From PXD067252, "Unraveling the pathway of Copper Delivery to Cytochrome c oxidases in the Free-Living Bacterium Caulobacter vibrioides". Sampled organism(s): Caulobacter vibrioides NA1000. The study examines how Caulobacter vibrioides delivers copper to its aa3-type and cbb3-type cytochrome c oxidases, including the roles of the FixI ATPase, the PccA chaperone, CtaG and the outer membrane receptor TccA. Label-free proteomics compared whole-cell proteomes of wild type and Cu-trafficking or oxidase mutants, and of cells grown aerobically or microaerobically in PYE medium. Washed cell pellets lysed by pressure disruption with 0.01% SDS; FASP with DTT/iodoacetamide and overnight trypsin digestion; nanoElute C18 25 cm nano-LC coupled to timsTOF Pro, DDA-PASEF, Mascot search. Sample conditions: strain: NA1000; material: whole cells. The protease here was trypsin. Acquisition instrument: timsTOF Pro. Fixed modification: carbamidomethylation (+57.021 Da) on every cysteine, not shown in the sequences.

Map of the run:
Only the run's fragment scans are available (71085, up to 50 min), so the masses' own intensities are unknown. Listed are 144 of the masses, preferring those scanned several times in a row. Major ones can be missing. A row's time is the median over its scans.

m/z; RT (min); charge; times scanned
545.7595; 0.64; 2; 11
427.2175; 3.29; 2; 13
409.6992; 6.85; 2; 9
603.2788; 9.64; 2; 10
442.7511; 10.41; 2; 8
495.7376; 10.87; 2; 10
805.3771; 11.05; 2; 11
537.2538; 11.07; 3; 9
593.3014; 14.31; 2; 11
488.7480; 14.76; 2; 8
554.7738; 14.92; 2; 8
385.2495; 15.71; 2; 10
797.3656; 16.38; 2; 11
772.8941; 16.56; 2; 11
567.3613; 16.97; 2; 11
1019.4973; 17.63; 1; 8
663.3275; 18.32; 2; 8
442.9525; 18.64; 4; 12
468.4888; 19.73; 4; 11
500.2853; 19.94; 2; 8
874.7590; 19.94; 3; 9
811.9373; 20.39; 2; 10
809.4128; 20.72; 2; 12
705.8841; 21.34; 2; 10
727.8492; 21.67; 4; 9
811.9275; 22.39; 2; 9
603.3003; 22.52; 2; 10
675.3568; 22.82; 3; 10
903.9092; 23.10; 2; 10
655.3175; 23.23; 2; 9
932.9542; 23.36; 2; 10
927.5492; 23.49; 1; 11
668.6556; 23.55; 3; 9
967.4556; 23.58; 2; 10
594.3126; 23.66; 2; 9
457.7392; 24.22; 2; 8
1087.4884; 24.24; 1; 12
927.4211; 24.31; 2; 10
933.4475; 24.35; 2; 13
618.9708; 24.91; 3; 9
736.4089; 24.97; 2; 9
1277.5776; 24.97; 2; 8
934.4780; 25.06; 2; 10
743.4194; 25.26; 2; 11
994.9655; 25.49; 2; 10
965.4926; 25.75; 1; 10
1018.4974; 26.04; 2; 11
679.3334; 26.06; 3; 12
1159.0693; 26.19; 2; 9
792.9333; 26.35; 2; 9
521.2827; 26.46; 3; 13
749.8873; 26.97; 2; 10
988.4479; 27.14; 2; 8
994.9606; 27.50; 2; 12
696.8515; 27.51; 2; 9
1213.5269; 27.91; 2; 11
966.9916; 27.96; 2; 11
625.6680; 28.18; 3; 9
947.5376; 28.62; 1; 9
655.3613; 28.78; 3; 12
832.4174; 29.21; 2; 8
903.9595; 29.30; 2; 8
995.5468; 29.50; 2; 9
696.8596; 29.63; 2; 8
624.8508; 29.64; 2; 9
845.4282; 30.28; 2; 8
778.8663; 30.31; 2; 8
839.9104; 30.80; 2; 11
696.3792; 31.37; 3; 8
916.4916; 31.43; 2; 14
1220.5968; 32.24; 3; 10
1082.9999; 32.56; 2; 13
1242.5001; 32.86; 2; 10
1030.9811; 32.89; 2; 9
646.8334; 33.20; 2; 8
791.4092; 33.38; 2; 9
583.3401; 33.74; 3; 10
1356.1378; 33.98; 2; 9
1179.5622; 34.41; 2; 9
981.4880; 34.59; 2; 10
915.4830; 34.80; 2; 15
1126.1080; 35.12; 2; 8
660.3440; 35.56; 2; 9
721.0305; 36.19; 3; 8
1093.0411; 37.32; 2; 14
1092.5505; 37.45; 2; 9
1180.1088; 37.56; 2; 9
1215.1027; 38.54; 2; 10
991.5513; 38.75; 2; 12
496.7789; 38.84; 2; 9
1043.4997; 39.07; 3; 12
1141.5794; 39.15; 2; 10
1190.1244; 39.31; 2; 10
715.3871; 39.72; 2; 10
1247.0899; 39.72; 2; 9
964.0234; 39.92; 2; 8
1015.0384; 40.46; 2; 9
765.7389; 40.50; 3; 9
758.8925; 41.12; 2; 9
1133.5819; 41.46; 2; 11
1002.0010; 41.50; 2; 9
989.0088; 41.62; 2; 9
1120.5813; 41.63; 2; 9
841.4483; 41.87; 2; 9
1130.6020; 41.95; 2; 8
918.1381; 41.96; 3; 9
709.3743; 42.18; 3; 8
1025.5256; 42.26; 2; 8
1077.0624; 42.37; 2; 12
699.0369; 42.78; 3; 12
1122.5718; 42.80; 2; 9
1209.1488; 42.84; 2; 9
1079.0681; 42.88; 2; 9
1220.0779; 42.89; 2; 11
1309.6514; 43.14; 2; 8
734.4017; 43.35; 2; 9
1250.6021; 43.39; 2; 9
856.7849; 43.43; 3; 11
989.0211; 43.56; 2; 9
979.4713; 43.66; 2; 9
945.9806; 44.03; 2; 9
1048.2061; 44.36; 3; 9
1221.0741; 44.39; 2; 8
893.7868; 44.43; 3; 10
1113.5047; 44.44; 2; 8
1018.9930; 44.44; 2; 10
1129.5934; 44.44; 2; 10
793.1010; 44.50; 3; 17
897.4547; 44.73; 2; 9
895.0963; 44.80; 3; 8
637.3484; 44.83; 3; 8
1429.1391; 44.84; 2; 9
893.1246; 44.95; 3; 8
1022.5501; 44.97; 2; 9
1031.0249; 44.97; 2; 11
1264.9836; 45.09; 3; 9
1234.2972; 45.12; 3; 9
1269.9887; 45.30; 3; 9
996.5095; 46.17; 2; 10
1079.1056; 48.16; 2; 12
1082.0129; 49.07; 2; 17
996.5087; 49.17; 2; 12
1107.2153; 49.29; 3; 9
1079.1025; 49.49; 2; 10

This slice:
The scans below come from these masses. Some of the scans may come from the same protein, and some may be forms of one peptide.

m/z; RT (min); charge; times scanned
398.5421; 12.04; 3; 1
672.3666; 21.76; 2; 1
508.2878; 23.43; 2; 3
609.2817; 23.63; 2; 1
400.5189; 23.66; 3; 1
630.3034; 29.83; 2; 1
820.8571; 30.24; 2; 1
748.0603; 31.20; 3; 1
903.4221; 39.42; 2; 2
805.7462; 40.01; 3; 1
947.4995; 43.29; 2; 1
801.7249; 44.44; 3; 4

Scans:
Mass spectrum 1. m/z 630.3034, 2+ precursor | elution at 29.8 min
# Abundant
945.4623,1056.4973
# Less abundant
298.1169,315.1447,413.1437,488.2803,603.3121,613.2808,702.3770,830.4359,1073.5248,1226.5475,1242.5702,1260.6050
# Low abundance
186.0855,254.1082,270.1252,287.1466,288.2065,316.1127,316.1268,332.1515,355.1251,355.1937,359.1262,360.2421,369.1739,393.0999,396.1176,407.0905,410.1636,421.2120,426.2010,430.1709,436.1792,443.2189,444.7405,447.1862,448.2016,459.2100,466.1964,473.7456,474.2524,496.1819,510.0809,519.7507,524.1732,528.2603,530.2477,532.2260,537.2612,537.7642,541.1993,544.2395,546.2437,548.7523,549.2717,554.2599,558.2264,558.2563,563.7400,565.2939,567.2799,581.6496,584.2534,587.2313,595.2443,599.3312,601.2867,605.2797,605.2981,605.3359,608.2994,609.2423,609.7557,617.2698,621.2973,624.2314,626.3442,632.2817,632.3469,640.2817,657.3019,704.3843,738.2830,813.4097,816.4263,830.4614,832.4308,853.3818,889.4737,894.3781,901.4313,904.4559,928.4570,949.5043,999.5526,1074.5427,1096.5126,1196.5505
Labelled peaks:
288.2065	y2 +LR
488.2803	y4 +EA
603.3121	y5 +D
702.3770	y6 +V
830.4359	y7 +Q
945.4623	y8 +D
1073.5248	y9 +Q
537.2612	y9++
315.1447	b2 +WQ
430.1709	b3 +D
558.2264	b4 +Q
657.3019	b5 +V
813.4097	y7-NH3
1056.4973	y9-NH3
528.2603	y9-H2O++
298.1169	b2-NH3
413.1437	b3-NH3
541.1993	b4-NH3
640.2817	b5-NH3
287.1466	a2
621.2973	p-H2O++
316.1127	internal DEA
Candidate sequences:
  WQDQVDEALR (prob. 99%)
From: Zn-dependent protease TldD (CCNA_03522, A0A0H3CDI5)

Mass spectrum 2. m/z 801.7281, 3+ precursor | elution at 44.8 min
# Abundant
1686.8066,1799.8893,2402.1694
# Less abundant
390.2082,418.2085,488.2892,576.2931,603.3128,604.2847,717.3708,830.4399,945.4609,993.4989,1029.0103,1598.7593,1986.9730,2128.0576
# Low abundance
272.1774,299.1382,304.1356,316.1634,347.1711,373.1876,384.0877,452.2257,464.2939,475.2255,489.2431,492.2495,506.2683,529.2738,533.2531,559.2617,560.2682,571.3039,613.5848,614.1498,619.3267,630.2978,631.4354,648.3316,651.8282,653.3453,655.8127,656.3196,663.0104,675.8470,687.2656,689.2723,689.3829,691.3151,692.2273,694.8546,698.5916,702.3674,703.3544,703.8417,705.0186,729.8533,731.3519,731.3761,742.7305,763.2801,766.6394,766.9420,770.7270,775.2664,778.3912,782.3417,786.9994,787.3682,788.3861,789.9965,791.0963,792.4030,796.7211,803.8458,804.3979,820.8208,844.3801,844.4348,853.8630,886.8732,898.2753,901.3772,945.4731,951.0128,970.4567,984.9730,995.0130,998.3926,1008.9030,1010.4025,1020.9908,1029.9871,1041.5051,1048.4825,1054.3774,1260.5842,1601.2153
Relative to scan 1, this peptide measures about 1143.57 Da heavier. Recurring here: that scan's y4, y5, y6, y7 and y8.
Labelled peaks:
488.2892	y4
603.3128	y5 +D
702.3674	y6 +V
830.4399	y7 +Q
945.4609	y8 +D
630.2978	y10++ +WQ
1686.8066	y14
1799.8893	y15 +I
993.4989	y16++ +W
1029.0103	y17++ +A
2128.0576	y18 +A
347.1711	b4
418.2085	b5 +A
604.2847	b6 +W
717.3708	b7 +I
804.3979	b8 +S
729.8533	b13++
787.3682	b14++ +D
984.9730	y16-NH3++
576.2931	a6
Candidate sequences:
  AGFAAWISPDKWQDQVDEALR (prob. 99%)
From: Zn-dependent protease TldD (CCNA_03522, A0A0H3CDI5)

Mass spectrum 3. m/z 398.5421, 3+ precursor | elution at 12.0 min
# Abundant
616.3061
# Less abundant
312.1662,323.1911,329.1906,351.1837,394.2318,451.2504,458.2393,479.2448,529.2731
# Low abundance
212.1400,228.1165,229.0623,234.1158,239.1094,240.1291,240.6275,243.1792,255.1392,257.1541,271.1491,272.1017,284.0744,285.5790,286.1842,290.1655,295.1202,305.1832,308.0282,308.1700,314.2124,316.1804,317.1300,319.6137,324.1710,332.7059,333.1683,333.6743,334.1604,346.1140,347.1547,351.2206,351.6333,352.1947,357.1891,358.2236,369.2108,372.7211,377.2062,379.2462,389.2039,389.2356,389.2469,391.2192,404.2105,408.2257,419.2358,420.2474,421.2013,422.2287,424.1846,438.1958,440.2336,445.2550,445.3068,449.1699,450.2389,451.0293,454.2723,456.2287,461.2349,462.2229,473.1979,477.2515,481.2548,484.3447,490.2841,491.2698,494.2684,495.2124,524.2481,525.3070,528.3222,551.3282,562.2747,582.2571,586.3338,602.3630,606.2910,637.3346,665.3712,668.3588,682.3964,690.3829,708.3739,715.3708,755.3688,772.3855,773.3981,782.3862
Labelled peaks:
329.1906	y3 +GPR
458.2393	y4 +E
529.2731	y5 +A
616.3061	y6 +S
715.3708	y7 +V
772.3855	y8 +G
351.1837	b3 +RGH
422.2287	b4 +A
479.2448	b5 +G
240.1291	b5++
312.1662	y3-NH3
440.2336	y4-H2O
755.3688	y8-NH3
334.1604	b3-NH3
404.2105	b4-H2O
461.2349	b5-H2O
462.2229	b5-NH3
324.1710	b7-H2O++
323.1911	a3
394.2318	a4
451.2504	a5
Candidate sequences:
  RGHAGVSAEGPR (prob. 99%)
From: Zn-dependent protease TldD (CCNA_03522, A0A0H3CDI5)

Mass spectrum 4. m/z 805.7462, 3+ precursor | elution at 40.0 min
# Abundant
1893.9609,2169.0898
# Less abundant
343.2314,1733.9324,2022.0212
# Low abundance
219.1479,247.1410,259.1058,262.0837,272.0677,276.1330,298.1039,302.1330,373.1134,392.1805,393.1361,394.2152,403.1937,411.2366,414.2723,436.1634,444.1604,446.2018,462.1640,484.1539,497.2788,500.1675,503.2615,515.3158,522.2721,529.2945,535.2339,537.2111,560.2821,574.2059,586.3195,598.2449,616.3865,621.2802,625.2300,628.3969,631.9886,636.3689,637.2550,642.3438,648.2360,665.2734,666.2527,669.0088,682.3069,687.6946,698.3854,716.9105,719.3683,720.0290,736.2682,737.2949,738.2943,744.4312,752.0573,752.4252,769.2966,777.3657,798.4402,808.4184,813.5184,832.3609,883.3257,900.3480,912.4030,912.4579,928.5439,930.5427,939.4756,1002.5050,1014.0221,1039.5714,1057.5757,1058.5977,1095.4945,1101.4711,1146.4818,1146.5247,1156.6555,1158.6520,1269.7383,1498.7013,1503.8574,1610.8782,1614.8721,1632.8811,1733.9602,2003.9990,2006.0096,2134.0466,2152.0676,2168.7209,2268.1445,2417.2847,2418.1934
Labelled peaks:
343.2314	y3 +PVK
414.2723	y4 +A
515.3158	y5 +T
628.3969	y6 +I
813.5184	y8 +GK
928.5439	y9 +D
1057.5757	y10 +E
529.2945	y10++
1156.6555	y11 +V
1269.7383	y12 +L
716.9105	y13++ +Y
1503.8574	y14 +A
752.4252	y14++
1632.8811	y15 +E
1733.9324	y16 +T
1893.9609	y17 +C
2022.0212	y18 +Q
2169.0898	y19 +F
2268.1445	y20 +V
247.1410	b2 +FV
394.2152	b3 +F
522.2721	b4 +Q
682.3069	b5 +C
912.4030	b7 +TE
1146.4818	b9 +AY
1039.5714	y10-H2O
1614.8721	y15-H2O
808.4184	y15-NH3++
2003.9990	y18-H2O
1002.5050	y18-H2O++
665.2734	b5-NH3
2152.0676	b19-H2O
219.1479	a2
262.0837	internal CT
276.1330	internal FQ
302.1330	internal TEA
436.1634	internal FQC
462.1640	internal CTEA
535.2339	internal VFQC
537.2111	internal FQCT
Candidate sequences:
  FVFQCTEAYLVEDGKITAPVK (prob. 99%)
From: Zn-dependent protease TldD (CCNA_03522, A0A0H3CDI5)

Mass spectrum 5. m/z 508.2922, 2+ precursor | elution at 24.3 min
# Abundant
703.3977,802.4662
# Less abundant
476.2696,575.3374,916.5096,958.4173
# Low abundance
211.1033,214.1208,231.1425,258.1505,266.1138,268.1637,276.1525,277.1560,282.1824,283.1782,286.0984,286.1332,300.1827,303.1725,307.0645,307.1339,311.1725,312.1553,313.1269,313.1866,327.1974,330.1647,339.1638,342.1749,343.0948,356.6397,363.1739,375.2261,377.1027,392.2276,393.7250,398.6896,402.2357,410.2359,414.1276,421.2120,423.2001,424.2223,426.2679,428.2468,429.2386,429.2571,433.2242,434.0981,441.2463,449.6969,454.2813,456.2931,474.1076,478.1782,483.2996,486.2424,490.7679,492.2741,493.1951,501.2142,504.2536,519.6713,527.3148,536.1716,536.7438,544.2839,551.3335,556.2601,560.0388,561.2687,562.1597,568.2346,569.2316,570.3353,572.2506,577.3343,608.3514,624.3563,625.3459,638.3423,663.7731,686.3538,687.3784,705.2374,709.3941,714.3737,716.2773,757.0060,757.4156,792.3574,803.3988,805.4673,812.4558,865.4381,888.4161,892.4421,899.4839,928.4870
Labelled peaks:
276.1525	y2 +EK
375.2261	y3 +V
476.2696	y4 +T
575.3374	y5 +V
703.3977	y6 +Q
802.4662	y7 +V
916.5096	y8 +N
214.1208	b2 +VN
313.1866	b3 +V
441.2463	b4 +Q
899.4839	y8-NH3
424.2223	b4-NH3
312.1553	internal TVE-H2O
330.1647	internal TVE
342.1749	internal NVQ
428.2468	internal VQVT
Candidate sequences:
  VNVQVTVEK (prob. 99%)
From: Zn-dependent protease TldD (CCNA_03522, A0A0H3CDI5)

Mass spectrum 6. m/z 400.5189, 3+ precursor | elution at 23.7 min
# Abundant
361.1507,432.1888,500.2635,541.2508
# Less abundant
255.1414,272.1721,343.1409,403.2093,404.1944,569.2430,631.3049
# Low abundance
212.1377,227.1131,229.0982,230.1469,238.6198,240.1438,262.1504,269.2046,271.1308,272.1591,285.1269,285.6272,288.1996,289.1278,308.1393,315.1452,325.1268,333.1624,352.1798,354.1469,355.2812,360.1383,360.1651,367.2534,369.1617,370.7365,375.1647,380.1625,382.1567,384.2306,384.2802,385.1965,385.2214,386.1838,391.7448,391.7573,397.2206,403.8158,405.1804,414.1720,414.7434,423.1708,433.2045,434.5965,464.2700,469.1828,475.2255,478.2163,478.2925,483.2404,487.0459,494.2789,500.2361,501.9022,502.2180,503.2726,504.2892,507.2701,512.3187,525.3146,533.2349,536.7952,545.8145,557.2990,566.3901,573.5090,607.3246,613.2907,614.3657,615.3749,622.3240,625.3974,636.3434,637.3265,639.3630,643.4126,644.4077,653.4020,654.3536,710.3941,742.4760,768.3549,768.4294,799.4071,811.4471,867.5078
Labelled peaks:
272.1721	y2 +PR
403.2093	y3 +M
500.2635	y4 +P
631.3049	y5 +M
768.3549	y6 +H
361.1507	b3 +QS[Dehydrated]Y
432.1888	b4 +A
569.2430	b5 +H
285.1269	b5++
255.1414	y2-NH3
386.1838	y3-NH3
483.2404	y4-NH3
343.1409	b3-H2O
414.1720	b4-H2O
404.1944	a4
541.2508	a5
229.0982	internal MP
360.1383	internal MPM
Candidate sequences:
  QS[Dehydrated]YAHMPMPR (prob. 85%)
  anything else (prob. 15%)
From: Zn-dependent protease TldD (CCNA_03522, A0A0H3CDI5)

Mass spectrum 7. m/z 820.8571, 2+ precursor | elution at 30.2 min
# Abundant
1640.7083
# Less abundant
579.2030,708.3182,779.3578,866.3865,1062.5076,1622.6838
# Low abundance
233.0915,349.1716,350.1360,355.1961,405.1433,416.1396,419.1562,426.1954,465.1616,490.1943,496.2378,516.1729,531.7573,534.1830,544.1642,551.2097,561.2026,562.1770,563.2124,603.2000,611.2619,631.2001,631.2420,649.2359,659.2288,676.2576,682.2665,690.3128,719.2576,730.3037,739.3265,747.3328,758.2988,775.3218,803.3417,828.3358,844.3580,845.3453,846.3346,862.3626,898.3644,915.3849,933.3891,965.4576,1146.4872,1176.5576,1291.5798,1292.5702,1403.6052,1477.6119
Labelled peaks:
349.1716	y3 +SDK
496.2378	y4 +F
611.2619	y5 +D
708.3182	y6 +P
779.3578	y7 +A
866.3865	y8 +S
965.4576	y9 +V
1062.5076	y10 +P
531.7573	y10++
1176.5576	y11 +N
1291.5798	y12 +D
739.3265	y14++ +GE
350.1360	b3 +YGE
465.1616	b4 +D
579.2030	b5 +N
676.2576	b6 +P
775.3218	b7 +V
862.3626	b8 +S
933.3891	b9 +A
690.3128	y6-H2O
1403.6052	y13-NH3
562.1770	b5-NH3
659.2288	b6-NH3
758.2988	b7-NH3
844.3580	b8-H2O
915.3849	b9-H2O
551.2097	a5
747.3328	a7
1640.7083	p
355.1961	internal PVSA
416.1396	internal GEDN
426.1954	internal DNPV
Candidate sequences:
  YGEDNPVSAPDFSDK (prob. 99%)
From: Zn-dependent protease TldD (CCNA_03522, A0A0H3CDI5)

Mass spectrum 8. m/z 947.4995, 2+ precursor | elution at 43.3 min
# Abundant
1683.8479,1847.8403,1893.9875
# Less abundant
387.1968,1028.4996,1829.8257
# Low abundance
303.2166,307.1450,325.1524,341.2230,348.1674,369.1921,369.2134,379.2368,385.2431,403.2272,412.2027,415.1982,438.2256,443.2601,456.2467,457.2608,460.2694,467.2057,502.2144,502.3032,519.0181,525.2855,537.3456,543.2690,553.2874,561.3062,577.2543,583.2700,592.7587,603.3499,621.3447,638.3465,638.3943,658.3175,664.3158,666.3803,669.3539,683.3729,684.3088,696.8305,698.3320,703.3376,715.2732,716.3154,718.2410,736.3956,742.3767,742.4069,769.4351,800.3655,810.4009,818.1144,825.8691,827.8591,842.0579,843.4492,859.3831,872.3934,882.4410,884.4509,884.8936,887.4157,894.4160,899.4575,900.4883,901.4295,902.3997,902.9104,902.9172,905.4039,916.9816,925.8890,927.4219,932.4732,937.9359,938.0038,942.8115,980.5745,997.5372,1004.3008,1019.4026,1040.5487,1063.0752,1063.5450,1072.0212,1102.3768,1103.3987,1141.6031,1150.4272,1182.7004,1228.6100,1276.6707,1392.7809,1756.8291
Labelled peaks:
387.1968	y3 +PDR
658.3175	y6 +GVD
1028.4996	y10
1141.6031	y11 +I
1228.6100	y12 +S
1683.8479	y17
379.2368	b4
553.2874	b6 +SS
666.3803	b7 +L
1392.7809	b15
369.1921	y3-H2O
1893.9875	p
369.2134	internal IPAS
456.2467	internal PASSL
Candidate sequences:
  PIPASSLSILDAAGVDPDR (prob. 99%)
From: Zn-dependent protease TldD (CCNA_03522, A0A0H3CDI5)

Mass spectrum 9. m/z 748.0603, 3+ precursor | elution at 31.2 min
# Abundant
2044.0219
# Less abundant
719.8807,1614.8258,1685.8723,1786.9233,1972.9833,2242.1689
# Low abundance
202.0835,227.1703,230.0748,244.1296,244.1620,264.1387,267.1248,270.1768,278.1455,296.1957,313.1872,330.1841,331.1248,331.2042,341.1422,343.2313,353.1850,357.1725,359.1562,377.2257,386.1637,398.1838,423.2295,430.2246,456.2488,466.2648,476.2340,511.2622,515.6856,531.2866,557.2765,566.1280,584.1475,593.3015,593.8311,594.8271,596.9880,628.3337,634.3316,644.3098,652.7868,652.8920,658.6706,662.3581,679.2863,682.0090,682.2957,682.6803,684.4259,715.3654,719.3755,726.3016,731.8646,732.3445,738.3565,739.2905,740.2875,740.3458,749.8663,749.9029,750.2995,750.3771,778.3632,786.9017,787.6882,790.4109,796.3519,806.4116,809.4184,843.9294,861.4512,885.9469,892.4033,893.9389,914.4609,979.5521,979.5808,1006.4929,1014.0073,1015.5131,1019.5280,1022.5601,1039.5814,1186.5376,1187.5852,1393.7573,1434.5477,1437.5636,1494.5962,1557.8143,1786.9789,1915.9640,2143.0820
Labelled peaks:
593.8311	y11++
662.3581	y12++ +H
1557.8143	y14 +YA
1614.8258	y15 +G
1685.8723	y16 +A
1786.9233	y17 +T
1915.9640	y18 +E
1972.9833	y19 +G
2044.0219	y20 +A
682.0090	y20+++
2143.0820	y21 +V
456.2488	b5
628.3337	b7 +TA
1014.0073	y20-NH3++
2242.1689	p
359.1562	internal AGET
Candidate sequences:
  VVAGETAGYAHAAEISEAAIRR (prob. 90%)
From: Zn-dependent protease TldD (CCNA_03522, A0A0H3CDI5)

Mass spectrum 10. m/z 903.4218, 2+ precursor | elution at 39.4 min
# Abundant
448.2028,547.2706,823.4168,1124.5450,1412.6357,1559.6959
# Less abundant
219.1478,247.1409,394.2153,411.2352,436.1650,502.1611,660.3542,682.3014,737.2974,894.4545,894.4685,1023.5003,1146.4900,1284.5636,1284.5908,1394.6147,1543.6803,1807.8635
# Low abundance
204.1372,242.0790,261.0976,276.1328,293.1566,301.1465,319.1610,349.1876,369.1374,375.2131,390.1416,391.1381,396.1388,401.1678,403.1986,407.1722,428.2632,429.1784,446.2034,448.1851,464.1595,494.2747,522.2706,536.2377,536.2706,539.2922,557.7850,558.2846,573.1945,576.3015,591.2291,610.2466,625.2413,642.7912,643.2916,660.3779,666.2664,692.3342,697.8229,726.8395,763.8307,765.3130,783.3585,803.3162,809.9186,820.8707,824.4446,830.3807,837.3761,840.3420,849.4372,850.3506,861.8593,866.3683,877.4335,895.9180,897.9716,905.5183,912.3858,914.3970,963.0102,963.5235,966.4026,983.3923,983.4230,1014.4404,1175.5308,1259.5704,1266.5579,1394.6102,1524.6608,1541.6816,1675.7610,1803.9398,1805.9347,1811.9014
Against scan 4, this peptide measures about 609.39 Da lighter. Recurring here: scan 4's b2, b3, b4, b5, b7 and b9. Shifted by that mass: scan 4's y8 to 204.1372 (y2 here), y9 to 319.1610 (y3 here), y11 to 547.2706 (y5 here), y12 to 660.3542 (y6 here), y14 to 894.4545 (y8 here).
Labelled peaks:
204.1372	y2 +GK
319.1610	y3 +D
448.2028	y4 +E
547.2706	y5 +V
660.3542	y6 +L
823.4168	y7 +Y
894.4545	y8 +A
1023.5003	y9 +E
1124.5450	y10 +T
642.7912	y11++ +C
1412.6357	y12 +Q
1559.6959	y13 +F
247.1409	b2 +FV
394.2153	b3 +F
522.2706	b4 +Q
682.3014	b5 +C
912.3858	b7 +TE
983.4230	b8 +A
1146.4900	b9 +Y
1259.5704	b10 +L
301.1465	y3-H2O
877.4335	y8-NH3
1266.5579	y11-H2O
1394.6147	y12-H2O
697.8229	y12-H2O++
1541.6816	y13-H2O
966.4026	b8-NH3
219.1478	a2
494.2747	a4
276.1328	internal FQ
390.1416	internal QCT
401.1678	internal VEDG
436.1650	internal FQC
643.2916	y11++ isotope
Candidate sequences:
  FVFQCTEAYLVEDGK (prob. 99%)
From: Zn-dependent protease TldD (CCNA_03522, A0A0H3CDI5)

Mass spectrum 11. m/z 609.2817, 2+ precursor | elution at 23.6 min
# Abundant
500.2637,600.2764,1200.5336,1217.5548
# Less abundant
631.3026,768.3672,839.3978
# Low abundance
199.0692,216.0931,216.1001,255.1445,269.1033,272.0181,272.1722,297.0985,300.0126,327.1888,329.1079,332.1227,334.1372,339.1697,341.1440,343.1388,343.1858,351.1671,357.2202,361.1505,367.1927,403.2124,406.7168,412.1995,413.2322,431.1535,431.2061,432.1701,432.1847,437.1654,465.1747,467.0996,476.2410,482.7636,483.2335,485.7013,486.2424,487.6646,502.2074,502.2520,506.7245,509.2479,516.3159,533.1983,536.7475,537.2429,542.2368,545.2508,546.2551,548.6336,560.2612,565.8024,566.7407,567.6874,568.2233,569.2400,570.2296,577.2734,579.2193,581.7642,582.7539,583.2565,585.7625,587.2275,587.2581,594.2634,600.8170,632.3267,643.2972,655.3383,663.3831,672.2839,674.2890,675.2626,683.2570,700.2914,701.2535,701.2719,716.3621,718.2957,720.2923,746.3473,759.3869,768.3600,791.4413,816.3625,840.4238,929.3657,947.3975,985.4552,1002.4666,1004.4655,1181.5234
Relative to scan 6, this peptide measures about 18.01 Da heavier. Recurring here: that scan's y2, y3, y4, y5 and y6. Moved by the same mass: scan 6's b5 to 587.2581.
Labelled peaks:
272.1722	y2 +PR
403.2124	y3 +M
500.2637	y4 +P
631.3026	y5 +M
768.3672	y6 +H
839.3978	y7 +A
1002.4666	y8 +Y
545.2508	y9++ +S
216.1001	b2 +QS
587.2581	b5 +YAH
718.2957	b6 +M
255.1445	y2-NH3
483.2335	y4-NH3
985.4552	y8-NH3
536.7475	y9-NH3++
199.0692	b2-NH3
361.1505	b3-H2O
432.1847	b4-H2O
569.2400	b5-H2O
570.2296	b5-NH3
700.2914	b6-H2O
701.2719	b6-NH3
929.3657	b8-NH3
351.1671	a3
600.2764	p-H2O++
1217.5548	p
Candidate sequences:
  QSYAHMPMPR (prob. 99%)
From: Zn-dependent protease TldD (CCNA_03522, A0A0H3CDI5)

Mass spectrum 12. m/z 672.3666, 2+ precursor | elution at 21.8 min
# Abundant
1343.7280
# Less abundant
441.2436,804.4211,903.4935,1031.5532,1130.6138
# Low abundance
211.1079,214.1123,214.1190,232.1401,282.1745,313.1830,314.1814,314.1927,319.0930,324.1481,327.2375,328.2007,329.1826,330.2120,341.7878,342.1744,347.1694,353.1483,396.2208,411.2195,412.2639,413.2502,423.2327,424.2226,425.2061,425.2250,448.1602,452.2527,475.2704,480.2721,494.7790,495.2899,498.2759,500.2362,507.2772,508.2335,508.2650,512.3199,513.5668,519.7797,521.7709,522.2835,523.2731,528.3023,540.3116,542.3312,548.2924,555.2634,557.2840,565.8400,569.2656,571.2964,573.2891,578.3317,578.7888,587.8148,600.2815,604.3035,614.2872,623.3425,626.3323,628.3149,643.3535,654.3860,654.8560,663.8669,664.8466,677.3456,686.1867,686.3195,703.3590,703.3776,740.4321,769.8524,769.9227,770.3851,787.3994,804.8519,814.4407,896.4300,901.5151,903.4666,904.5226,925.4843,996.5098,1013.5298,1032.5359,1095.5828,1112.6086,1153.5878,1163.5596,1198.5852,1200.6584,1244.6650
Against scan 5, this peptide measures about 328.15 Da heavier. The peaks in common include that scan's b2, b3 and b4. Moved by the same mass: scan 5's y2 to 604.3035 (y5 here), y3 to 703.3776 (y6 here), y4 to 804.4211 (y7 here), y5 to 903.4935 (y8 here), y6 to 1031.5532 (y9 here).
Labelled peaks:
232.1401	y2 +GR
347.1694	y3 +D
475.2704	y4 +K
604.3035	y5 +E
703.3776	y6 +V
804.4211	y7 +T
903.4935	y8 +V
452.2527	y8++
1031.5532	y9 +Q
1130.6138	y10 +V
1244.6650	y11 +N
214.1190	b2 +VN
313.1830	b3 +V
441.2436	b4 +Q
540.3116	b5 +V
740.4321	b7 +TV
1112.6086	b10 +EKD
787.3994	y7-NH3
1013.5298	y9-H2O
507.2772	y9-H2O++
423.2327	b4-H2O
424.2226	b4-NH3
623.3425	b6-H2O
1095.5828	b10-NH3
548.2924	b10-NH3++
413.2502	a4
512.3199	a5
663.8669	p-NH3++
1343.7280	p
329.1826	internal QVT
Candidate sequences:
  VNVQVTVEKDGR (prob. 99%)
From: Zn-dependent protease TldD (CCNA_03522, A0A0H3CDI5)

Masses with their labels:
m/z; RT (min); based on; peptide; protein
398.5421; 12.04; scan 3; RGHAGVSAEGPR; Zn-dependent protease TldD (A0A0H3CDI5)
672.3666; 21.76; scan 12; VNVQVTVEKDGR; Zn-dependent protease TldD (A0A0H3CDI5)
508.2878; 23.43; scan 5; VNVQVTVEK; Zn-dependent protease TldD (A0A0H3CDI5)
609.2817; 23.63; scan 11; QSYAHMPMPR; Zn-dependent protease TldD (A0A0H3CDI5)
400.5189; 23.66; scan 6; QS[Dehydrated]YAHMPMPR; Zn-dependent protease TldD (A0A0H3CDI5)
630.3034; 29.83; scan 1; WQDQVDEALR; Zn-dependent protease TldD (A0A0H3CDI5)
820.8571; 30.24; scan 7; YGEDNPVSAPDFSDK; Zn-dependent protease TldD (A0A0H3CDI5)
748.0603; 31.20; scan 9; VVAGETAGYAHAAEISEAAIRR; Zn-dependent protease TldD (A0A0H3CDI5)
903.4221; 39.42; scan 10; FVFQCTEAYLVEDGK; Zn-dependent protease TldD (A0A0H3CDI5)
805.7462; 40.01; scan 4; FVFQCTEAYLVEDGKITAPVK; Zn-dependent protease TldD (A0A0H3CDI5)
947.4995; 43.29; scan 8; PIPASSLSILDAAGVDPDR; Zn-dependent protease TldD (A0A0H3CDI5)
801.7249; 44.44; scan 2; AGFAAWISPDKWQDQVDEALR; Zn-dependent protease TldD (A0A0H3CDI5)

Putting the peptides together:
- Scans 1, 2, 3, 4, 5, 6, 7, 8, 9, 10, 11 and 12: 11 peptides of Zn-dependent protease TldD (CCNA_03522, A0A0H3CDI5). These scans cover residues 4-22, 71-92, 102-113, 120-134, 185-196, 208-228, 349-358 and 399-419 of its 478 residues.